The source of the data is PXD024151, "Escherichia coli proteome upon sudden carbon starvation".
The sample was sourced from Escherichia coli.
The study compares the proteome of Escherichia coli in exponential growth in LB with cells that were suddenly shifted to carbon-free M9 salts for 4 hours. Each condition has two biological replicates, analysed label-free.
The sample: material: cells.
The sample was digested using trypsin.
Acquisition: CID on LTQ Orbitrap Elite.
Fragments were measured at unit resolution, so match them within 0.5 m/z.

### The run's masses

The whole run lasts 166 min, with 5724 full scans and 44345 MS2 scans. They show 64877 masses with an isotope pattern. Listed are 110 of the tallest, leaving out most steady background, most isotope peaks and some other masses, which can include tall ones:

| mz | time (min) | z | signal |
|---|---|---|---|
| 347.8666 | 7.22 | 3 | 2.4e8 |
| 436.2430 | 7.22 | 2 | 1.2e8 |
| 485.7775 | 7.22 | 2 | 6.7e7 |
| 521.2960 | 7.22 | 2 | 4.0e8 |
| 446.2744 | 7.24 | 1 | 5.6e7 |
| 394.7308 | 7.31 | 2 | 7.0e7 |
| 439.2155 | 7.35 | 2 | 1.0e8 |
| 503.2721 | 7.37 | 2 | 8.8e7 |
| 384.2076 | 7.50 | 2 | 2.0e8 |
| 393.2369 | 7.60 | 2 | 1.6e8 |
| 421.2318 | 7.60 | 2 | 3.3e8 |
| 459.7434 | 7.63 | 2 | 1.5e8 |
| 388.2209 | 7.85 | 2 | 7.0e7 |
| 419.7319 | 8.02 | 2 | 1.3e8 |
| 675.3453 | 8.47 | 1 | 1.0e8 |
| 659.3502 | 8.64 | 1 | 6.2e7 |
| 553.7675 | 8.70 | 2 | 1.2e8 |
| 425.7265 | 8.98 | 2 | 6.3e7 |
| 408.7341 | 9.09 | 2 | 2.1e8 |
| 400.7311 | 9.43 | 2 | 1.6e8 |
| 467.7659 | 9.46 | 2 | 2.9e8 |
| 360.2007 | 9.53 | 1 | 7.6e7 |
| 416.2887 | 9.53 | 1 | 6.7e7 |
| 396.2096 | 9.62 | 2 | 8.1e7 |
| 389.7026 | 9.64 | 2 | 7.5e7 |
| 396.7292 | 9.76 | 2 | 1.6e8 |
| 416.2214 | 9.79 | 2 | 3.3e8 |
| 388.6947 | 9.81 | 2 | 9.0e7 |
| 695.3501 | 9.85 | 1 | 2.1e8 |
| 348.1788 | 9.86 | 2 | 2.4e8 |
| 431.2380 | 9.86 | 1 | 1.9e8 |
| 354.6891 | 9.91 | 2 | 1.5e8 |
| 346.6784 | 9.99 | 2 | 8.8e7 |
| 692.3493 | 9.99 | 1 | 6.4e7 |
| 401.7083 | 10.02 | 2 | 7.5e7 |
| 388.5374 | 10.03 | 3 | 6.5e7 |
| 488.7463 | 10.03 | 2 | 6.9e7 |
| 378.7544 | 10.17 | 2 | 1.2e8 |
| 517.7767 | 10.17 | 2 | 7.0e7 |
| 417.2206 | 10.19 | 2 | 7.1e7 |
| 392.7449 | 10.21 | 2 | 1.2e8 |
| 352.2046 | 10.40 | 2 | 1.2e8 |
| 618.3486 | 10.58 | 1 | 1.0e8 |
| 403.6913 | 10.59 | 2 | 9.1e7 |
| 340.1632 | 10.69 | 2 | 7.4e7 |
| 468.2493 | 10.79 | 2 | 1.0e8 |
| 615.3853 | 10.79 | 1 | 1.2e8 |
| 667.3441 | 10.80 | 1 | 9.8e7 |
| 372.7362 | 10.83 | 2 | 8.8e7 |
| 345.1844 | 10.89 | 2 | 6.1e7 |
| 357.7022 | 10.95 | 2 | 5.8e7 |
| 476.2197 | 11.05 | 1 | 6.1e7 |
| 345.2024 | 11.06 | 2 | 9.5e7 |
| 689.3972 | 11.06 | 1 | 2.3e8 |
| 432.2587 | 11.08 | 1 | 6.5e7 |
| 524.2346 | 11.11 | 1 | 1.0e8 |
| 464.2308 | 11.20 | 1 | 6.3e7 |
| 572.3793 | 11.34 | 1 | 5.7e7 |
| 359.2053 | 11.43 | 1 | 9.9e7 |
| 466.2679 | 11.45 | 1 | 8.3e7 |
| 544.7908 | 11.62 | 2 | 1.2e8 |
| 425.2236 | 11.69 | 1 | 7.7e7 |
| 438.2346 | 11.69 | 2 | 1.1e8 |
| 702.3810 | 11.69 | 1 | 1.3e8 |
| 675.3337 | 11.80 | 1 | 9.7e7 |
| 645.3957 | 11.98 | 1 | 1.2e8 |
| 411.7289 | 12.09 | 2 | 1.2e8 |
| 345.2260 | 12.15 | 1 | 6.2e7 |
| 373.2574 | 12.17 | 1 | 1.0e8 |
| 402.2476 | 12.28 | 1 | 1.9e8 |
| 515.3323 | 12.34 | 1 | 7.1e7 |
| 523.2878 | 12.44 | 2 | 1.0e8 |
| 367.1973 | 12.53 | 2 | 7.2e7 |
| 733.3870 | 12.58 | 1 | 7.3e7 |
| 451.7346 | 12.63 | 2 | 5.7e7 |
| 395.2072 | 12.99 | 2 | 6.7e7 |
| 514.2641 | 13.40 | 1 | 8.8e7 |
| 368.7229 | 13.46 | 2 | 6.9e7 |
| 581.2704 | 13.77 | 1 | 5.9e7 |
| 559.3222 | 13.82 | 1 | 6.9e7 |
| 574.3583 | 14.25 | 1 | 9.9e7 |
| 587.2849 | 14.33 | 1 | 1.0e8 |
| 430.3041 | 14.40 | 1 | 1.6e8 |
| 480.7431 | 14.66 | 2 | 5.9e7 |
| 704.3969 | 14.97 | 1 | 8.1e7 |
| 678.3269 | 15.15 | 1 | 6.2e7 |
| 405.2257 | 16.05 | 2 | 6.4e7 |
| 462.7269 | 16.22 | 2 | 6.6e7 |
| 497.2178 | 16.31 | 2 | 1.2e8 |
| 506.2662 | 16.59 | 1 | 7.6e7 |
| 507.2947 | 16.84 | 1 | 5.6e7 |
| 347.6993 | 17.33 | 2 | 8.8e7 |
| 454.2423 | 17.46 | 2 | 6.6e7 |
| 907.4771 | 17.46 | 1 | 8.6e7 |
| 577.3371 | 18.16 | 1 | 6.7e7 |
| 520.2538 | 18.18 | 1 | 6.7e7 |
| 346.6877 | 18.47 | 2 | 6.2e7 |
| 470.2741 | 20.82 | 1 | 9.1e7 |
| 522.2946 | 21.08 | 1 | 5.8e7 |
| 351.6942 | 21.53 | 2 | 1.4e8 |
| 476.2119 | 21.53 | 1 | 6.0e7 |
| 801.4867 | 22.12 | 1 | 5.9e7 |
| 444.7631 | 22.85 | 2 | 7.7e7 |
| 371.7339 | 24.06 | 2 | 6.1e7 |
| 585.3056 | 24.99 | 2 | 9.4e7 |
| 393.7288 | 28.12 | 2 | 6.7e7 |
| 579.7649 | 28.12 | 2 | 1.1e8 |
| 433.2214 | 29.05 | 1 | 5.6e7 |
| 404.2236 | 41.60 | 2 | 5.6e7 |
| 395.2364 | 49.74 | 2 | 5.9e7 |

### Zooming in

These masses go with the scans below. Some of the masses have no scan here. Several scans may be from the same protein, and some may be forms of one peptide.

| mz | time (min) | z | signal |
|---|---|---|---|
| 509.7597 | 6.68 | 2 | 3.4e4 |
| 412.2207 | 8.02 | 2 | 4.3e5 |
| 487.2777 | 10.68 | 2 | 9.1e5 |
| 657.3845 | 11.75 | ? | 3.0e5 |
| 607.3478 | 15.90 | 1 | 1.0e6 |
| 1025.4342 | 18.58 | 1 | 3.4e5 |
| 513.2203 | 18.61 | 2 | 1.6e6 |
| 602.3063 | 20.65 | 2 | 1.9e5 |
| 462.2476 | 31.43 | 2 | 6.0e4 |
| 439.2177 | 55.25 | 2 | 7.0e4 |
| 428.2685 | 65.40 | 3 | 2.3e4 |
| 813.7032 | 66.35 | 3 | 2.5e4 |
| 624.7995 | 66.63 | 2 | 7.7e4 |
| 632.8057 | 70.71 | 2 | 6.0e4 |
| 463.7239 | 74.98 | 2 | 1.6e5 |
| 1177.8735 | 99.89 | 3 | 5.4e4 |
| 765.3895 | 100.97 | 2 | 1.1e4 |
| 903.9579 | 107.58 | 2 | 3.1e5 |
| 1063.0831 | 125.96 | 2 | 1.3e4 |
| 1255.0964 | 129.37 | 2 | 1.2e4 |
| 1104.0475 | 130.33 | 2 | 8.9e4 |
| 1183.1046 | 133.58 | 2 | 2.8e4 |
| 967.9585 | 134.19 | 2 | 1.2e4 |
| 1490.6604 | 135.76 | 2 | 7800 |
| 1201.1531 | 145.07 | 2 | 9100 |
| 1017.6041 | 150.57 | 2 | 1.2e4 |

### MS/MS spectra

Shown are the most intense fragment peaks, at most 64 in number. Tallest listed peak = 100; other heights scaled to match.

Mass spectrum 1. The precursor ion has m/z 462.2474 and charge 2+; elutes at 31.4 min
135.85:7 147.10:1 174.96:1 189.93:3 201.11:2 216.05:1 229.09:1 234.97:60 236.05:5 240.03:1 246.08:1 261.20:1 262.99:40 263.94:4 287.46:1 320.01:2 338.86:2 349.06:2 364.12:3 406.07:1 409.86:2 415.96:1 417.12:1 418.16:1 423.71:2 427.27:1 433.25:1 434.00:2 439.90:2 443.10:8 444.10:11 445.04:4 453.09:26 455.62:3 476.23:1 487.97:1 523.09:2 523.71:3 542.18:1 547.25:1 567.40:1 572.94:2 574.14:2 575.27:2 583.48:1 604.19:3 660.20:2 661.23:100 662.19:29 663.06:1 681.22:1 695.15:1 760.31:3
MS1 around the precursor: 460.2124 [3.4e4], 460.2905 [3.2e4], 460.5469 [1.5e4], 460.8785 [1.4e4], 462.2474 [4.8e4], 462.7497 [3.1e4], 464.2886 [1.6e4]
Interpreted peaks: 604.19: y6, 661.23: y7, 760.31: y8, 262.99: b2, 320.01: b3, 234.97: a2, 349.06: a4, 453.09: precursor-18^2, 662.19: y7 iso1
Top candidate: YVGGAESIK
Reliability: 0.98
Runners-up: none found

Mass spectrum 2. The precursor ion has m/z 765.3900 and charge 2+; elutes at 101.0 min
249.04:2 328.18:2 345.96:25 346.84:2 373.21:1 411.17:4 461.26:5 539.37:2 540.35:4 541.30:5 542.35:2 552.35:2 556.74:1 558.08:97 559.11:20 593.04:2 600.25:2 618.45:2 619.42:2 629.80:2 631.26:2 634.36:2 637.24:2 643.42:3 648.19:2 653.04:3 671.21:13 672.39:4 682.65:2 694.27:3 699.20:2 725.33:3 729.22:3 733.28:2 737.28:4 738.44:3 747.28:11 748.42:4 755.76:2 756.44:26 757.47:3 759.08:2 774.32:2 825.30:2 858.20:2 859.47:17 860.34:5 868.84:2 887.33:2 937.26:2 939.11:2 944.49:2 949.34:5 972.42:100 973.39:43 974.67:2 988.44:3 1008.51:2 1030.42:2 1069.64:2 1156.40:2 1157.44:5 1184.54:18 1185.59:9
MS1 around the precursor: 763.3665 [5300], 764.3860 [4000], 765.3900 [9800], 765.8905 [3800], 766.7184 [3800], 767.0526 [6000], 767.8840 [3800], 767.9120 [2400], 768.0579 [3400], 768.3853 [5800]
Interpreted peaks: 249.04: y2, 345.96: y3, 461.26: y4, 558.08: y5, 671.21: y6, 774.32: y7, 887.33: y8, 988.44: y9, 643.42: b6, 859.47: b8, 972.42: b9, 1069.64: b10, 1184.54: b11, 328.18: y3-18, 559.11: y5 iso1, 672.39: y6 iso1, 860.34: b8 iso1, 973.39: b9 iso1, 1185.59: b11 iso1
Top candidate: GRLNTTLCIPDPTE
Reliability: 0.99
Runners-up: none found

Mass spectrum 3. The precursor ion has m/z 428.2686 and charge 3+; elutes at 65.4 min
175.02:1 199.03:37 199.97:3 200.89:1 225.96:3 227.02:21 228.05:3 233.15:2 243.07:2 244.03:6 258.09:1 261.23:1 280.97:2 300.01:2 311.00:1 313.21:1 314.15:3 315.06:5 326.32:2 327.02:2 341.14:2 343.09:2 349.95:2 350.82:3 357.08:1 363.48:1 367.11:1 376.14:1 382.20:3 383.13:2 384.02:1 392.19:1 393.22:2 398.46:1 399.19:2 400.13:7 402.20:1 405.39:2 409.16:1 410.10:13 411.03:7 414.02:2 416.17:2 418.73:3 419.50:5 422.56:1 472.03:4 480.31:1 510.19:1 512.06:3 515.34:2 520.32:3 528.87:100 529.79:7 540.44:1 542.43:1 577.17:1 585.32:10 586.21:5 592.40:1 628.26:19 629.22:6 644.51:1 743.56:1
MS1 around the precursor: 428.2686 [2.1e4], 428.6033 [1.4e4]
Interpreted peaks: 472.03: y8^2, 528.87: y9^2, 585.32: y10^2, 227.02: b2, 199.03: a2
Top candidate: LINQAVEIVRK
Reliability: 0.99
Runners-up: none found

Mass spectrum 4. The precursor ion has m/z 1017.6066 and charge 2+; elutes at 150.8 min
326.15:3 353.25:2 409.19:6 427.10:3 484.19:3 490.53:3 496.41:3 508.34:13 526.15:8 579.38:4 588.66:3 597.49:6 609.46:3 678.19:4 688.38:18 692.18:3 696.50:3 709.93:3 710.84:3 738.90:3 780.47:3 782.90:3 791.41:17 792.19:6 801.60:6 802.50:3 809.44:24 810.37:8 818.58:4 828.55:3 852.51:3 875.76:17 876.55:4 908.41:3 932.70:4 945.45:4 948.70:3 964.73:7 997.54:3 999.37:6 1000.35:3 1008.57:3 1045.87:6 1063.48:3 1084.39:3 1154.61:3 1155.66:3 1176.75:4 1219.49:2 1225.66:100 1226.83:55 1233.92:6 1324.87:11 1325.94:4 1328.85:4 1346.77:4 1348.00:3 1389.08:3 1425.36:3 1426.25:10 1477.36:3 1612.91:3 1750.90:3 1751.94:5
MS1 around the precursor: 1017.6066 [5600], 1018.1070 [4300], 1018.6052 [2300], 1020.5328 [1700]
Interpreted peaks: 490.53: y4, 688.38: y6, 801.60: y7, 1225.66: y11, 1324.87: y12, 932.70: y17^2, 496.41: b5, 609.46: b6, 809.44: b8, 1233.92: b12, 1346.77: b13, 791.41: b8-18, 1328.85: b13-18, 353.25: a4, 1426.25: y13 or b14-18, 802.50: y7 iso1, 810.37: b8 iso1, 1226.83: y11 iso1, 1325.94: y12 iso1
Top candidate: AVIPDLTVPDLVIPTLMVK
Reliability: 0.99
Runners-up: none found

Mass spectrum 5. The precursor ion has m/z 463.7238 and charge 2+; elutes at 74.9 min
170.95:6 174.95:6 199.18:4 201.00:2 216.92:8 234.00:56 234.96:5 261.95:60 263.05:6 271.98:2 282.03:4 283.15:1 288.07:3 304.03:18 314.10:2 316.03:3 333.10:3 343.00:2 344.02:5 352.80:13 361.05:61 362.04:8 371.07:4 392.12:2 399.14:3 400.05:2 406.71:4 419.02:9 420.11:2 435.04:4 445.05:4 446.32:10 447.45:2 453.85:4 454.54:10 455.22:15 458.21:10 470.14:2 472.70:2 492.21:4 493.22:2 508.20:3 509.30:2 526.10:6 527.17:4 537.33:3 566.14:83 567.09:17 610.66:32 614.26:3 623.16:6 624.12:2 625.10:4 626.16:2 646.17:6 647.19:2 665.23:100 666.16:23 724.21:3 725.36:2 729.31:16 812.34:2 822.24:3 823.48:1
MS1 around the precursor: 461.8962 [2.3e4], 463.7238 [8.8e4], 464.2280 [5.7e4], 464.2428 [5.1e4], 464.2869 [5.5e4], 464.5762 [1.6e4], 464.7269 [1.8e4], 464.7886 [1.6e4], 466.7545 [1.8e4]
Interpreted peaks: 174.95: y1, 304.03: y2, 419.02: y3, 566.14: y4, 665.23: y5, 812.34: y6, 406.71: y6^2, 261.95: b2, 361.05: b3, 508.20: b4, 623.16: b5, 344.02: b3-17, 234.00: a2, 724.21: a6, 454.54: precursor-18^2, 362.04: b3 iso1, 420.11: y3 iso1, 567.09: y4 iso1, 624.12: b5 iso1, 666.16: y5 iso1
Top candidate: NFVFDER
Reliability: 0.99
Runners-up: none found

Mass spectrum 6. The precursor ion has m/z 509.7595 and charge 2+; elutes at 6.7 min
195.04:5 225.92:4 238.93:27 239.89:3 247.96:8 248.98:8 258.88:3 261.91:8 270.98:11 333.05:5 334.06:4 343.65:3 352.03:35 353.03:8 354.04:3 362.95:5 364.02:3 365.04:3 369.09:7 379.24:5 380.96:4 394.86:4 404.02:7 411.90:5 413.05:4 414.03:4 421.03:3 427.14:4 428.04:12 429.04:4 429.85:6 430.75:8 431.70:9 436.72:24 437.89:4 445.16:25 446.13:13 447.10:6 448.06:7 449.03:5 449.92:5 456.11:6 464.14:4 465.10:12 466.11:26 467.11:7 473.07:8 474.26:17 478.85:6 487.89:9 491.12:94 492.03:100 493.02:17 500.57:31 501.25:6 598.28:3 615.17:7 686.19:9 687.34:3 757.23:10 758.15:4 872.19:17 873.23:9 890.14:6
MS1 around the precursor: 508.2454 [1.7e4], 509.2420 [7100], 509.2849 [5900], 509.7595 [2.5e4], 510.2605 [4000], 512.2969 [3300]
Interpreted peaks: 261.91: y2, 333.05: y3, 270.98: y5^2, 421.03: b3, 615.17: b5, 686.19: b6, 757.23: b7, 872.19: b8, 436.72: b8^2, 500.57: precursor-18^2, 687.34: b6 iso1, 758.15: b7 iso1, 873.23: b8 iso1
Top candidate: TYRGHAADK
Reliability: 0.99
Runners-up: none found

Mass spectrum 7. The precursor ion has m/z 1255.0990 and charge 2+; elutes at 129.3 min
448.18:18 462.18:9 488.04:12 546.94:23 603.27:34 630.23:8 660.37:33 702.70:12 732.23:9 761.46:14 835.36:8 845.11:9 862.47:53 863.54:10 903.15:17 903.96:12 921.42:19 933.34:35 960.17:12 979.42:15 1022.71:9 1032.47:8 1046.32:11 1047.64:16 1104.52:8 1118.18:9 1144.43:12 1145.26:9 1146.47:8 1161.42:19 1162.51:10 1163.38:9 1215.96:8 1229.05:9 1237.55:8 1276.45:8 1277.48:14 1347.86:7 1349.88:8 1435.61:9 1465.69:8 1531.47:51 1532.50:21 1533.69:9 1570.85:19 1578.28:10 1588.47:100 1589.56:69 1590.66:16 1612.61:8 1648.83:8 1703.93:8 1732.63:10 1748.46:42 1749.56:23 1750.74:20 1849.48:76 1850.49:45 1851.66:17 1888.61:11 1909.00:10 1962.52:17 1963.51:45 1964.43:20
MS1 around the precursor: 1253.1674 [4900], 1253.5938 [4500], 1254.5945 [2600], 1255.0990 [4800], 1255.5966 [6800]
Interpreted peaks: 488.04: y4, 603.27: y5, 862.47: y7, 933.34: y8, 1046.32: y9, 1161.42: y10, 1276.45: y11, 1531.47: y14, 1588.47: y15, 1748.46: y16, 1849.48: y17, 1962.52: y18, 448.18: b4, 546.94: b5, 660.37: b6, 761.46: b7, 921.42: b8, 903.15: b8-18, 960.17: b9-18, 1888.61: b18-18, 1144.43: b11-18 or y10-17, 863.54: y7 iso1, 903.96: b8-18 iso1, 1532.50: y14 iso1, 1589.56: y15 iso1, 1749.56: y16 iso1, 1850.49: y17 iso1
Top candidate: GYQVVLTC(+57.02)GPSADDLAC(+57.02)VDEIAR
Reliability: 0.99
Runners-up: none found

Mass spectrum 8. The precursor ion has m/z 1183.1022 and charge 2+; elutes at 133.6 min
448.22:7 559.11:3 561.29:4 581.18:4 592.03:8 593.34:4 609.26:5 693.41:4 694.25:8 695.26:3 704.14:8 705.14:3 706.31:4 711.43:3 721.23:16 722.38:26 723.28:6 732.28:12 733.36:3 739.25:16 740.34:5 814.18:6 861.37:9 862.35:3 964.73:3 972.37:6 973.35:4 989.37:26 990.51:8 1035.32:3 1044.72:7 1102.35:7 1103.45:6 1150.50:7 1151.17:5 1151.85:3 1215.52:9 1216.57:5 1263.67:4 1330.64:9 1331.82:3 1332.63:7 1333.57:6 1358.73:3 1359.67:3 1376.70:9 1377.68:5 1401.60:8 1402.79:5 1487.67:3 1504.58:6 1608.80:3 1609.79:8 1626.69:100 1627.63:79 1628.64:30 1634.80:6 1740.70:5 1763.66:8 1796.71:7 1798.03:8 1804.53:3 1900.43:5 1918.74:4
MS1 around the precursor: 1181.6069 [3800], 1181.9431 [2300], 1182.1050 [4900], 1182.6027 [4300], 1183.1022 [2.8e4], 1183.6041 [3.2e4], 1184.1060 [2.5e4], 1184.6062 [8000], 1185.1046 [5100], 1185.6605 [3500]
Interpreted peaks: 448.22: y4, 561.29: y5, 732.28: y7, 861.37: y8, 989.37: y9, 1102.35: y10, 1215.52: y11, 1330.64: y12, 1401.60: y13, 1626.69: y15, 739.25: b7, 1035.32: b10, 1150.50: b11, 1376.70: b13, 1504.58: b14, 972.37: y9-17, 1608.80: y15-18, 1609.79: y15-17, 609.26: b6-17, 721.23: b7-18, 722.38: b7-17, 1487.67: b14-17, 723.28: b7-17 iso1, 733.36: y7 iso1, 740.34: b7 iso1, 862.35: y8 iso1, 973.35: y9-17 iso1, 990.51: y9 iso1, 1103.45: y10 iso1, 1216.57: y11 iso1, 1331.82: y12 iso1, 1377.68: b13 iso1, 1402.79: y13 iso1, 1627.63: y15 iso1
Top candidate: NYAGYGLPQADLIQEGNIGLMK
Reliability: 0.99
Runners-up: none found

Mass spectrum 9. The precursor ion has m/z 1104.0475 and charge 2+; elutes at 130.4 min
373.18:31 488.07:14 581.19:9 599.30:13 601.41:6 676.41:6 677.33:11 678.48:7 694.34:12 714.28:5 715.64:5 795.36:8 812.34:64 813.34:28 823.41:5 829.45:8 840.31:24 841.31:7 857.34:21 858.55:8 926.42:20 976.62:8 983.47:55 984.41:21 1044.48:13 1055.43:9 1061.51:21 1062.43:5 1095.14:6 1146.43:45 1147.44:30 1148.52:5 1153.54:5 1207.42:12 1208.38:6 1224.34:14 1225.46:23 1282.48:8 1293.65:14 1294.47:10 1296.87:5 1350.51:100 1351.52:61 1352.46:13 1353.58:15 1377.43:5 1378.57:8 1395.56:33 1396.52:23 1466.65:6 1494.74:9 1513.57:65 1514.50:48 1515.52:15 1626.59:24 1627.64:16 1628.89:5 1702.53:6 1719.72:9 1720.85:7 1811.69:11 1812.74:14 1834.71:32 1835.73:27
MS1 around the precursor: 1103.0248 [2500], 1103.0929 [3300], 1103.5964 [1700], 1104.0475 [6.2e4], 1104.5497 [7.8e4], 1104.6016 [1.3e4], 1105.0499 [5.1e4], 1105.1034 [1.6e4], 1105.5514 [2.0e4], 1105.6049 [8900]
Interpreted peaks: 373.18: y3, 488.07: y4, 601.41: y5, 812.34: y7, 926.42: y8, 983.47: y9, 1146.43: y10, 1293.65: y11, 1350.51: y12, 1513.57: y13, 1626.59: y14, 1811.69: y16, 581.19: b6, 694.34: b7, 857.34: b8, 1061.51: b10, 1224.34: b11, 1395.56: b13, 1719.72: b16, 1834.71: b17, 795.36: y7-17, 676.41: b7-18, 677.33: b7-17, 840.31: b8-17, 1044.48: b10-17, 1207.42: b11-17, 1377.43: b13-18, 1378.57: b13-17, 1702.53: b16-17, 829.45: a8, 1095.14: precursor-18^2, 813.34: y7 iso1, 841.31: b8-17 iso1, 984.41: y9 iso1, 1062.43: b10 iso1, 1147.44: y10 iso1, 1208.38: b11-17 iso1, 1294.47: y11 iso1, 1351.52: y12 iso1, 1396.52: b13 iso1, 1514.50: y13 iso1, 1627.64: y14 iso1, 1720.85: b16 iso1, 1812.74: y16 iso1, 1835.73: b17 iso1
Top candidate: APNLGQLYGFYGNPNLDPEK
Reliability: 0.99
Runners-up: none found

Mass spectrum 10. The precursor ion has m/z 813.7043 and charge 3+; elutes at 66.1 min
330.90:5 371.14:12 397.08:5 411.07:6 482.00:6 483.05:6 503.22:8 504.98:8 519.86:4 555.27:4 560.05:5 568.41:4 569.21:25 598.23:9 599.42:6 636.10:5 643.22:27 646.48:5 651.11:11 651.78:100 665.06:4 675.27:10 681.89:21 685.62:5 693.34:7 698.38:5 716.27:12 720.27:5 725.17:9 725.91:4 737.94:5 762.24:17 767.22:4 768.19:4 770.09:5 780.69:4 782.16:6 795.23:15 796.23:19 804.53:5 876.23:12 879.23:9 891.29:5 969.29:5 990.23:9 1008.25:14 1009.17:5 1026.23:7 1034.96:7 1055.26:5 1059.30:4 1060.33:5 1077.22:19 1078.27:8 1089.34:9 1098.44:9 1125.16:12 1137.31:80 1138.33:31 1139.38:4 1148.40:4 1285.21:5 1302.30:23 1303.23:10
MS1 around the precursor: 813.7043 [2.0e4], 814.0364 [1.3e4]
Interpreted peaks: no assignments
Top candidate: no confident match

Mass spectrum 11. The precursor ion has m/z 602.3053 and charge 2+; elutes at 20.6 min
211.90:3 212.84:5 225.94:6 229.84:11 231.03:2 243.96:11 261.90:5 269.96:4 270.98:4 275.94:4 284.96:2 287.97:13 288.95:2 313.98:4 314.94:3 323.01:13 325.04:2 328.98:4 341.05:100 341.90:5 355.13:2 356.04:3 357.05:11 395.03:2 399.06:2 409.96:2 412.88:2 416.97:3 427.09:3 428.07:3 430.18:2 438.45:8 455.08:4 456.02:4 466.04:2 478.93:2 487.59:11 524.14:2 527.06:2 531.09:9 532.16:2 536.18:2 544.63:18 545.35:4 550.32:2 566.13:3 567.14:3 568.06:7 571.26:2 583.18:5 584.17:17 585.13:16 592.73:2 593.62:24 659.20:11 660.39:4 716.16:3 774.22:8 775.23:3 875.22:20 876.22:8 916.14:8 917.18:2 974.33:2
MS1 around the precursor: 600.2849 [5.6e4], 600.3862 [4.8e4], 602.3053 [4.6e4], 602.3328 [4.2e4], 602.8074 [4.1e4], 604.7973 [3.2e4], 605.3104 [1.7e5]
Interpreted peaks: 287.97: y2, 416.97: y3, 531.09: y4, 659.20: y5, 774.22: y6, 875.22: y7, 487.59: y8^2, 544.63: y9^2, 229.84: b2, 328.98: b3, 916.14: b8, 269.96: y2-18, 270.98: y2-17, 399.06: y3-18, 211.90: b2-18, 212.84: b2-17, 527.06: b5-18, 532.16: y4 iso1, 660.39: y5 iso1, 775.23: y6 iso1, 876.22: y7 iso1, 917.18: b8 iso1
Top candidate: DNVTDKNELR
Reliability: 0.99
Runners-up: none found

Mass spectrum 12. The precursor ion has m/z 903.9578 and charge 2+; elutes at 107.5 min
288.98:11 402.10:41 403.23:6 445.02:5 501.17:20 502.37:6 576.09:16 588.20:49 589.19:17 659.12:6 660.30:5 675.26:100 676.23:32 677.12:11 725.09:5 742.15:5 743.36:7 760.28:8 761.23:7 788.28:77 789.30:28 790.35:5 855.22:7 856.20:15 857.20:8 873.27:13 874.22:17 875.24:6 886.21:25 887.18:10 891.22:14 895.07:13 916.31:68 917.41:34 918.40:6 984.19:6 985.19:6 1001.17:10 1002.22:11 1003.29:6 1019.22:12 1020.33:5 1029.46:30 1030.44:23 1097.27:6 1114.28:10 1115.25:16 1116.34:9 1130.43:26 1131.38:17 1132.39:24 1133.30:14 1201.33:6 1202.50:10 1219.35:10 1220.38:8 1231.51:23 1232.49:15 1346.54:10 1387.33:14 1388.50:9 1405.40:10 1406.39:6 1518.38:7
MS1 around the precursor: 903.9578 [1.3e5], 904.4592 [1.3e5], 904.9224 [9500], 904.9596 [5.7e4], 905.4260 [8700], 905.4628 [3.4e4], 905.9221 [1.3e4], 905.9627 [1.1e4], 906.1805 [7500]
Interpreted peaks: 288.98: y2, 402.10: y3, 501.17: y4, 588.20: y5, 675.26: y6, 788.28: y7, 916.31: y8, 1029.46: y9, 1130.43: y10, 1231.51: y11, 1346.54: y12, 576.09: b5, 677.12: b6, 891.22: b8, 1019.22: b9, 1132.39: b10, 1219.35: b11, 1405.40: b13, 659.12: b6-18, 760.28: b7-18, 873.27: b8-18, 874.22: b8-17, 1002.22: b9-17, 1201.33: b11-18, 1202.50: b11-17, 895.07: precursor-18^2, 403.23: y3 iso1, 502.37: y4 iso1, 589.19: y5 iso1, 676.23: y6 iso1, 789.30: y7 iso1, 875.24: b8-17 iso1, 917.41: y8 iso1, 1003.29: b9-17 iso1, 1020.33: b9 iso1, 1030.44: y9 iso1, 1131.38: y10 iso1, 1133.30: b10 iso1, 1220.38: b11 iso1, 1232.49: y11 iso1, 1406.39: b13 iso1
Top candidate: MTNNDTTLQLSSVLNR
Reliability: 0.99
Runners-up: none found

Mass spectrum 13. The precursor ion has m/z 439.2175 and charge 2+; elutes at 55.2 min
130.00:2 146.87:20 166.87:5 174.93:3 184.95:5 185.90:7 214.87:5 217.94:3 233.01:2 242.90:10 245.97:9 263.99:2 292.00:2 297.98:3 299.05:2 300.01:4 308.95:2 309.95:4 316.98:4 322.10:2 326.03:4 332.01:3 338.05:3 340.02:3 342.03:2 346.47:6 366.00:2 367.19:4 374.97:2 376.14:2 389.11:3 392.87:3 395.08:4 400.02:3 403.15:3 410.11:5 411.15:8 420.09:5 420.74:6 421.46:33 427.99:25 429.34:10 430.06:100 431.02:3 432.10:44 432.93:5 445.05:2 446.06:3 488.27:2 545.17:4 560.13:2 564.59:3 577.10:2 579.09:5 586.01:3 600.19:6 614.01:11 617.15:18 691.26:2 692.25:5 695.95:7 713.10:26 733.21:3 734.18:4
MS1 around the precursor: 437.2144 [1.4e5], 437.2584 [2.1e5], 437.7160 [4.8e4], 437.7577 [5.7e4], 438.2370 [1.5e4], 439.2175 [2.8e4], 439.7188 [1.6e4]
Interpreted peaks: 146.87: y1, 245.97: y2, 432.10: y3, 560.13: y4, 617.15: y5, 446.06: b4, 600.19: y5-17, 242.90: b2-18, 300.01: b3-18, 427.99: b4-18, 614.01: b5-18, 713.10: b6-18, 233.01: a2, 430.06: precursor-18^2, 432.93: y3 iso1
Top candidate: EMGQWVK
Reliability: 0.99
Runners-up: none found

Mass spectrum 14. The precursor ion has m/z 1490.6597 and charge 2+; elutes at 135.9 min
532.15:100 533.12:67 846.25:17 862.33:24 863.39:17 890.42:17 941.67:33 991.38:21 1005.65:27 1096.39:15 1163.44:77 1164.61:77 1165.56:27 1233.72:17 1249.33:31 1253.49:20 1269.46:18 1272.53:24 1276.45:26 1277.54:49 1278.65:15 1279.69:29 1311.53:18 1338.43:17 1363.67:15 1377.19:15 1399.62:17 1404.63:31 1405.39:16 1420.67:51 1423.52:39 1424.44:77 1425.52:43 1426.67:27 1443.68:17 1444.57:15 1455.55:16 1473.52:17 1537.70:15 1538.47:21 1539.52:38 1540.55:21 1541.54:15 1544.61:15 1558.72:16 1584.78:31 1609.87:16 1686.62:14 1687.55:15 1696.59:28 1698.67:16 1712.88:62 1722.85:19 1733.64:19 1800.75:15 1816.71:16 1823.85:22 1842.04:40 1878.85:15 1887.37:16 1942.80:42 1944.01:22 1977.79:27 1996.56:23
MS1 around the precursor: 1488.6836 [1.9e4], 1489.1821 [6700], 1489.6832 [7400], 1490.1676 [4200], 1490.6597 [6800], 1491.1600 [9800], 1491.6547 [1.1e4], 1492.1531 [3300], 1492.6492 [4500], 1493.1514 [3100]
Interpreted peaks: 532.15: y4, 862.33: y7, 991.38: y8, 1163.44: y10, 1276.45: y11, 1423.52: y12, 1816.71: b16, 1538.47: b14-18, 1539.52: b14-17, 1686.62: b15-17, 1540.55: b14-17 iso1, 1687.55: b15-17 iso1
Top candidate: SC(+57.02)DMTQVSADYNALFIGDEC(+57.02)AVPPYR via the M+1 peak
Reliability: 0.75
Runners-up: SC(+57.02)DMTQVSADYN(+0.98)ALFIGDEC(+57.02)AVPPYR (prob. 0.10); SC(+57.02)DMTQ(+0.98)VSADYNALFIGDEC(+57.02)AVPPYR (prob. 0.05)
The extra dalton could be deamidation or an isotope peak.

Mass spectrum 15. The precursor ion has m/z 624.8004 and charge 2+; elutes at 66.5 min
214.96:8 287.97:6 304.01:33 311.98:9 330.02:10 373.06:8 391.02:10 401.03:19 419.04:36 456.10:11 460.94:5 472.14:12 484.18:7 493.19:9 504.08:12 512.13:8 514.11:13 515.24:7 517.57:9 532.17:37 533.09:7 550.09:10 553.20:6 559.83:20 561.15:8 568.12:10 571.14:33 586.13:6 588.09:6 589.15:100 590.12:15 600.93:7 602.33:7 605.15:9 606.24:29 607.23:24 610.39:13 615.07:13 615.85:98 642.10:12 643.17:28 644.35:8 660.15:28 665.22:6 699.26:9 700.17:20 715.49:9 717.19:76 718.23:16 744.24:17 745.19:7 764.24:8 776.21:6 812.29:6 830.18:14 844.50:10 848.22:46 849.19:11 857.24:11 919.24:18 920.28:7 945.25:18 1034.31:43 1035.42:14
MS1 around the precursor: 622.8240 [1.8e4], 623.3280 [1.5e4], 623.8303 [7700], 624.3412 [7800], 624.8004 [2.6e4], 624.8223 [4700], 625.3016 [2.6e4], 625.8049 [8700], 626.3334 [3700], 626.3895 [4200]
Interpreted peaks: 304.01: y2, 419.04: y3, 532.17: y4, 589.15: y5, 717.19: y6, 848.22: y7, 919.24: y8, 1034.31: y9, 517.57: y9^2, 568.12: y10^2, 214.96: b2, 330.02: b3, 401.03: b4, 660.15: b6, 830.18: b8, 945.25: b9, 311.98: b3-18, 642.10: b6-18, 643.17: b6-17, 812.29: b8-18, 373.06: a4, 504.08: a5, 514.11: b5-18 or y4-18, 699.26: b7-18 or y6-18, 700.17: b7-17 or y6-17, 615.85: precursor-18^2, 533.09: y4 iso1, 590.12: y5 iso1, 644.35: b6-17 iso1, 718.23: y6 iso1, 849.19: y7 iso1, 920.28: y8 iso1, 1035.42: y9 iso1
Top candidate: LTDAMQGLDER
Reliability: 0.99
Runners-up: none found

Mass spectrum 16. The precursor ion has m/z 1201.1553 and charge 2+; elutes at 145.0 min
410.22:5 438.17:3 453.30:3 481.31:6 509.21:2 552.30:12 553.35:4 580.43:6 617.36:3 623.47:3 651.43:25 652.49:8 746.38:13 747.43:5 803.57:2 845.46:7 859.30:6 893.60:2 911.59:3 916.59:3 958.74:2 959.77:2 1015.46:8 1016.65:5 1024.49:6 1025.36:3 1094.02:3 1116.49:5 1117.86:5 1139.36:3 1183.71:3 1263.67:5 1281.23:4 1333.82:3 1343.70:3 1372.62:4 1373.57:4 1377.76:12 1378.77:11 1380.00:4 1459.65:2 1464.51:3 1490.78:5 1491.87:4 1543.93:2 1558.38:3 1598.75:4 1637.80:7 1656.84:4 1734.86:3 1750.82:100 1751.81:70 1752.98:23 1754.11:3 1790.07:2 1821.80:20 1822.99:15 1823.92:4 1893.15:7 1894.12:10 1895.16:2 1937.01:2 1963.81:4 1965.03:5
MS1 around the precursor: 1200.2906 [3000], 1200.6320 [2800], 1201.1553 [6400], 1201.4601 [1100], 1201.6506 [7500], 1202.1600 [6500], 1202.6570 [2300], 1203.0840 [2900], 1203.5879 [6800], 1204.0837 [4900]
Interpreted peaks: 617.36: y6, 746.38: y7, 845.46: y8, 1015.46: y10, 1116.49: y11, 1263.67: y12, 1377.76: y13, 1490.78: y14, 1750.82: y16, 1821.80: y17, 1893.15: y18, 438.17: b5, 509.21: b6, 580.43: b7, 651.43: b8, 1024.49: b11, 893.60: b10-18, 1637.80: b17-18, 410.22: a5, 481.31: a6, 552.30: a7, 652.49: b8 iso1, 747.43: y7 iso1, 1016.65: y10 iso1, 1025.36: b11 iso1, 1378.77: y13 iso1, 1491.87: y14 iso1, 1751.81: y16 iso1, 1822.99: y17 iso1
Top candidate: VPGIAAAAPYINFTGLVESGANLR
Reliability: 0.99
Runners-up: none found

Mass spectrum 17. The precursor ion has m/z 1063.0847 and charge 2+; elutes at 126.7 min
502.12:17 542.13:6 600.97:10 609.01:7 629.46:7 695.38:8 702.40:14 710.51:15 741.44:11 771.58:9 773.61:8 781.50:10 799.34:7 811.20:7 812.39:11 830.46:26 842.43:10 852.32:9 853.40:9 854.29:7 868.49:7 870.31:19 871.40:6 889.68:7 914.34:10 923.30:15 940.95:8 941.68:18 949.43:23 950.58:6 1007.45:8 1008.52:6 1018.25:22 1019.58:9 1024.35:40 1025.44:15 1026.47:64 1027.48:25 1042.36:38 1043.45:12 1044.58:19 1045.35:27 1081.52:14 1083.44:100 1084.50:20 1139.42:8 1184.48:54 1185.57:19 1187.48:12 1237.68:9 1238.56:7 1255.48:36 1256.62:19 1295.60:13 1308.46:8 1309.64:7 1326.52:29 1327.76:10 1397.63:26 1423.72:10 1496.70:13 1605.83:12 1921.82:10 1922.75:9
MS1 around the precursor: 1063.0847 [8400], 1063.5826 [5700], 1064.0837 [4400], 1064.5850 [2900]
Interpreted peaks: 502.12: y5, 702.40: y7, 830.46: y9, 1026.47: y11, 1083.44: y12, 542.13: y12^2, 1184.48: y13, 1255.48: y14, 1326.52: y15, 1397.63: y16, 1496.70: y17, 799.34: b8, 870.31: b9, 1042.36: b11, 1295.60: b14, 1423.72: b16, 1921.82: b21, 812.39: y9-18, 852.32: b9-18, 923.30: b10-18, 1024.35: b11-18, 871.40: b9 iso1, 1025.44: b11-18 iso1, 1027.48: y11 iso1, 1043.45: b11 iso1, 1084.50: y12 iso1, 1185.57: y13 iso1, 1256.62: y14 iso1, 1922.75: b21 iso1
Top candidate: EGETLVVAAATGPVGATVGQIGK
Reliability: 0.99
Runners-up: none found

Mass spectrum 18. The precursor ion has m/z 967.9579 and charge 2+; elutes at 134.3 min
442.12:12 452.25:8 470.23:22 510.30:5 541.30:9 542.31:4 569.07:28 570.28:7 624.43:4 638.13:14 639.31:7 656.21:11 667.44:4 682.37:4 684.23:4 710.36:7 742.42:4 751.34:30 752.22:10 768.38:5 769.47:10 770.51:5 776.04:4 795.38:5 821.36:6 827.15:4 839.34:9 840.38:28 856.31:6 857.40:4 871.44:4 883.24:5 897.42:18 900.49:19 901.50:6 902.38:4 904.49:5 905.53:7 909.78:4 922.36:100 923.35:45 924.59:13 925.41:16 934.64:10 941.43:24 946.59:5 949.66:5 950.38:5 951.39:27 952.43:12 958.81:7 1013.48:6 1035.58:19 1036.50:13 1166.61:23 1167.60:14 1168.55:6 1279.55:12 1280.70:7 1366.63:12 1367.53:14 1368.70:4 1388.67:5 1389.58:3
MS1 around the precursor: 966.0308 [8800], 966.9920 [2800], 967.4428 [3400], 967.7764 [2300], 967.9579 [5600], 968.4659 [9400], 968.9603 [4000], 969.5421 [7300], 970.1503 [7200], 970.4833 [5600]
Interpreted peaks: 510.30: y4, 624.43: y5, 922.36: y8, 1035.58: y9, 1166.61: y10, 1279.55: y11, 1366.63: y12, 470.23: b4, 569.07: b5, 656.21: b6, 769.47: b7, 900.49: b8, 1013.48: b9, 904.49: y8-18, 905.53: y8-17, 452.25: b4-18, 638.13: b6-18, 751.34: b7-18, 883.24: b8-17, 442.12: a4, 541.30: a5, 770.51: b7 iso1, 901.50: b8 iso1, 923.35: y8 iso1, 1036.50: y9 iso1, 1167.60: y10 iso1, 1280.70: y11 iso1
Top candidate: (-17.03)-QGDWVSIMIPNSNPEHK
Reliability: 0.99
Runners-up: none found

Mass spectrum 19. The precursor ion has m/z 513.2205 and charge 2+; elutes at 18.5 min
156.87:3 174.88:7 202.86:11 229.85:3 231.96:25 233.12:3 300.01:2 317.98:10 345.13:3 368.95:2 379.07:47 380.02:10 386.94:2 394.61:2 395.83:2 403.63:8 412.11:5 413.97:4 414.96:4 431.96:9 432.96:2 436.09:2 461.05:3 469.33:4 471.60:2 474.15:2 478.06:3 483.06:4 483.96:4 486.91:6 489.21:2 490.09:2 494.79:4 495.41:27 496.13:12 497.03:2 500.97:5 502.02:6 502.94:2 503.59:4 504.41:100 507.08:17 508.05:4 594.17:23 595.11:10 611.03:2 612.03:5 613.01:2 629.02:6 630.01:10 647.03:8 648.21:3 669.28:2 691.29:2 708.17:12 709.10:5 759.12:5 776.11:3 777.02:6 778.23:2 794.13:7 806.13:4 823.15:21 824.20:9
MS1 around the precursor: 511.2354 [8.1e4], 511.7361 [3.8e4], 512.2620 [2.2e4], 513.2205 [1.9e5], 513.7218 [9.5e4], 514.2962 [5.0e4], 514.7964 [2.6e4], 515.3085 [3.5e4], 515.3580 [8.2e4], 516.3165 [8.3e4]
Interpreted peaks: 231.96: y2, 379.07: y3, 507.08: y4, 594.17: y5, 708.17: y6, 823.15: y7, 412.11: y7^2, 202.86: b2, 317.98: b3, 431.96: b4, 647.03: b6, 794.13: b7, 156.87: y1-18, 806.13: y7-17, 300.01: b3-18, 413.97: b4-18, 414.96: b4-17, 500.97: b5-18, 502.02: b5-17, 629.02: b6-18, 630.01: b6-17, 776.11: b7-18, 777.02: b7-17, 504.41: precursor-18^2, 380.02: y3 iso1, 432.96: b4 iso1, 502.94: b5-17 iso1, 508.05: y4 iso1, 595.11: y5 iso1, 648.21: b6 iso1, 709.10: y6 iso1, 824.20: y7 iso1
Top candidate: SDDNSQFGR
Reliability: 0.99
Runners-up: none found

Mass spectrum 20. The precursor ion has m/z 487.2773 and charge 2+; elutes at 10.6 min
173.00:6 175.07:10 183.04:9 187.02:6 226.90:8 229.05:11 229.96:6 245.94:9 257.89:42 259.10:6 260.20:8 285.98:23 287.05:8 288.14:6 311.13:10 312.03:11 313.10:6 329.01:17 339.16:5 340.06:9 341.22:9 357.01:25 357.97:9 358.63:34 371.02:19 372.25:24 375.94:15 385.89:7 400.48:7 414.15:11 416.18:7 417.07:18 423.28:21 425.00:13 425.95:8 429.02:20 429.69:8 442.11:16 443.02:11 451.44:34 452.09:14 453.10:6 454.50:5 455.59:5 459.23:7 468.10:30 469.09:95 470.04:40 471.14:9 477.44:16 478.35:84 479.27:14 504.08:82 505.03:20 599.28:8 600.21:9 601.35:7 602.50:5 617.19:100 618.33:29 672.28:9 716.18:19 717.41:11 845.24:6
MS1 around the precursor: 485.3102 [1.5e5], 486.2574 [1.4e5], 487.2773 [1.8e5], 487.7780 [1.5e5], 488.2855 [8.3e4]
Interpreted peaks: 417.07: y3, 504.08: y4, 617.19: y5, 716.18: y6, 358.63: y6^2, 845.24: y7, 423.28: y7^2, 451.44: y8^2, 257.89: b3, 357.01: b4, 285.98: y2-17, 599.28: y5-18, 452.09: b5-18, 329.01: a4, 442.11: a5, 414.15: b8^2 or y7-18^2, 478.35: precursor-18^2, 357.97: b4 iso1, 505.03: y4 iso1, 618.33: y5 iso1
Top candidate: AGEVLSNRK
Reliability: 0.99
Runners-up: none found

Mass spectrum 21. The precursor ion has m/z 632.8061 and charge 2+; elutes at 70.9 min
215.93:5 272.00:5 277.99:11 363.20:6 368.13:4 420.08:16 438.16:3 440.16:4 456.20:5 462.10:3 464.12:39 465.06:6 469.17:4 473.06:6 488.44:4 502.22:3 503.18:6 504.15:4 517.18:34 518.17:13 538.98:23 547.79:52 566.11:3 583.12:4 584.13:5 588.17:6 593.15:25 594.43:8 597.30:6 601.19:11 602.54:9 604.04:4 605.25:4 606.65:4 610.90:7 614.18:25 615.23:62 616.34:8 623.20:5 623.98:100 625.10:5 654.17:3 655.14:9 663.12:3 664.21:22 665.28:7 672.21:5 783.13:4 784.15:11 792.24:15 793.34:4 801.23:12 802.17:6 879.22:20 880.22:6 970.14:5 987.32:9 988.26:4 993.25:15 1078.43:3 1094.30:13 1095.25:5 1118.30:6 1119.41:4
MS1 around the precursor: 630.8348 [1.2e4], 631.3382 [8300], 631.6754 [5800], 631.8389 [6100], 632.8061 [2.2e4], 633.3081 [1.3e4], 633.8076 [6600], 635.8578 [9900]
Interpreted peaks: 277.99: y2, 464.12: y3, 593.15: y4, 664.21: y5, 792.24: y6, 879.22: y7, 440.16: y7^2, 993.25: y8, 1094.30: y9, 547.79: y9^2, 272.00: b3, 473.06: b5, 601.19: b6, 672.21: b7, 801.23: b8, 987.32: b9, 1118.30: b10, 368.13: b4-18, 583.12: b6-18, 584.13: b6-17, 654.17: b7-18, 655.14: b7-17, 784.15: b8-17, 623.98: precursor-18^2, 465.06: y3 iso1, 665.28: y5 iso1, 793.34: y6 iso1, 802.17: b8 iso1, 880.22: y7 iso1, 988.26: b9 iso1, 1095.25: y9 iso1, 1119.41: b10 iso1
Top candidate: GITNSQAEWMK
Reliability: 0.99
Runners-up: none found

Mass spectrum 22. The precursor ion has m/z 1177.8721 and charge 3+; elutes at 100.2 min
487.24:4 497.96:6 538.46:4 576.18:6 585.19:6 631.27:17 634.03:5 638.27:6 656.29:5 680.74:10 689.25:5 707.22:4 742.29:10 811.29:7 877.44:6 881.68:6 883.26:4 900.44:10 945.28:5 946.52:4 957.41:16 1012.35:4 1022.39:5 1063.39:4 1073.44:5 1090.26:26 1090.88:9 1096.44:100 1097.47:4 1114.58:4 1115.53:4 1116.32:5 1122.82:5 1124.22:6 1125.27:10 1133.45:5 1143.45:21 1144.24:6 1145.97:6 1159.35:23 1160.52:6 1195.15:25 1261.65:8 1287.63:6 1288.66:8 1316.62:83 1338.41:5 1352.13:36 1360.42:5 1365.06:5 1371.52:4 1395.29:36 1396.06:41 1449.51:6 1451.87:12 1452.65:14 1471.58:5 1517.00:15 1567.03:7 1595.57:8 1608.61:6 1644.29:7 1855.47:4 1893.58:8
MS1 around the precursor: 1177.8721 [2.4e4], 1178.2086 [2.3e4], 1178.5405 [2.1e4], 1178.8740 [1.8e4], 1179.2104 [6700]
Interpreted peaks: 576.18: y5, 689.25: y6, 1073.44: y9, 1261.65: y11, 631.27: y11^2, 680.74: y12^2, 1022.39: y17^2, 1195.15: y21^2, 1316.62: y23^2, 1352.13: y24^2, 1396.06: y25^2, 1452.65: y26^2, 1517.00: y27^2, 1595.57: y29^2, 1644.29: y30^2, 1096.44: y30^3, 742.29: b7, 900.44: b9, 957.41: b10, 1143.45: b11, 1287.63: b13, 811.29: b8-18, 1471.58: b15-17, 1090.88: y30-18^3 or y30-17^3
Top candidate: DEPGTEISAGWGSNSYQNYDVSTQQQLGDKTR
Reliability: 0.99
Runners-up: none found

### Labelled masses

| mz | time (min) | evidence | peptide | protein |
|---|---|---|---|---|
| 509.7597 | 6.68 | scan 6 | TYRGHAADK | rpsS |
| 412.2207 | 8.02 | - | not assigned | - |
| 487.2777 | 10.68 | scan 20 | AGEVLSNRK | nuoJ |
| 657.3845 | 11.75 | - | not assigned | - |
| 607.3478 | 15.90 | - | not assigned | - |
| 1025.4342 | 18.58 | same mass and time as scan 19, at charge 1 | SDDNSQFGR | btuB |
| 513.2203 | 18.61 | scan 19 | SDDNSQFGR | btuB |
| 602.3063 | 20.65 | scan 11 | DNVTDKNELR | asnB |
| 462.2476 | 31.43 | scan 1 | YVGGAESIK | flgL |
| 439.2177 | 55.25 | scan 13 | EMGQWVK | curA |
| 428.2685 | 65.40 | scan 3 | LINQAVEIVRK | yciO |
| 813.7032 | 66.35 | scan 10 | not assigned | - |
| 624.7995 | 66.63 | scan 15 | LTDAMQGLDER | rpoH |
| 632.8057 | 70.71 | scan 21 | GITNSQAEWMK | flgL |
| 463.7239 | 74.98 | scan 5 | NFVFDER | trhO |
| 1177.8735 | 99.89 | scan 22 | DEPGTEISAGWGSNSYQNYDVSTQQQLGDKTR | btuB |
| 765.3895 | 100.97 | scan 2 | GRLNTTLCIPDPTE | trhO |
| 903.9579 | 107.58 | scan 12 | MTNNDTTLQLSSVLNR | ptsN |
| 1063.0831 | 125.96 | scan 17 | EGETLVVAAATGPVGATVGQIGK | curA |
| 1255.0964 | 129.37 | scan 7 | GYQVVLTC(+57.02)GPSADDLAC(+57.02)VDEIAR | waaQ |
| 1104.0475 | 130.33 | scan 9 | APNLGQLYGFYGNPNLDPEK | btuB |
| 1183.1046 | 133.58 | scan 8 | NYAGYGLPQADLIQEGNIGLMK | rpoH |
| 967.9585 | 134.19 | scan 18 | (-17.03)-QGDWVSIMIPNSNPEHK | lolE |
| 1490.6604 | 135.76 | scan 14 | SC(+57.02)DMTQVSADYNALFIGDEC(+57.02)AVPPYR via the M+1 peak (uncertain) | ycdY |
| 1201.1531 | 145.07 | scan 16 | VPGIAAAAPYINFTGLVESGANLR | lolE |
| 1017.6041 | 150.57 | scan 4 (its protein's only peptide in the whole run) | AVIPDLTVPDLVIPTLMVK | panF (rests on one peptide) |

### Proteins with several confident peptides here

- Scans 1 and 21: 2 peptides of Flagellar hook-associated protein 3 (flgL, P29744). These scans cover residues 15-25 and 153-161 of its 317 residues.
- Scans 2 and 5: 2 peptides of tRNA uridine(34) hydroxylase (trhO, P24188). These scans cover residues 248-254 and 337-350 of its 350 residues.
- Scans 8 and 15: 2 peptides of RNA polymerase sigma factor RpoH (rpoH, P0AGB5). These scans cover residues 67-88 and 225-235 of its 284 residues.
- Scans 9, 19 and 22: 3 peptides of Vitamin B12 transporter BtuB (btuB, P06129). These scans cover residues 154-185, 379-387 and 415-434 of its 614 residues.
- Scans 13 and 17: 2 peptides of NADPH-dependent curcumin reductase (curA, P76113). These scans cover residues 149-171 and 298-304 of its 345 residues.
- Scans 16 and 18: 2 peptides of Lipoprotein-releasing system transmembrane protein LolE (lolE, P75958). These scans cover residues 88-111 and 162-178 of its 414 residues.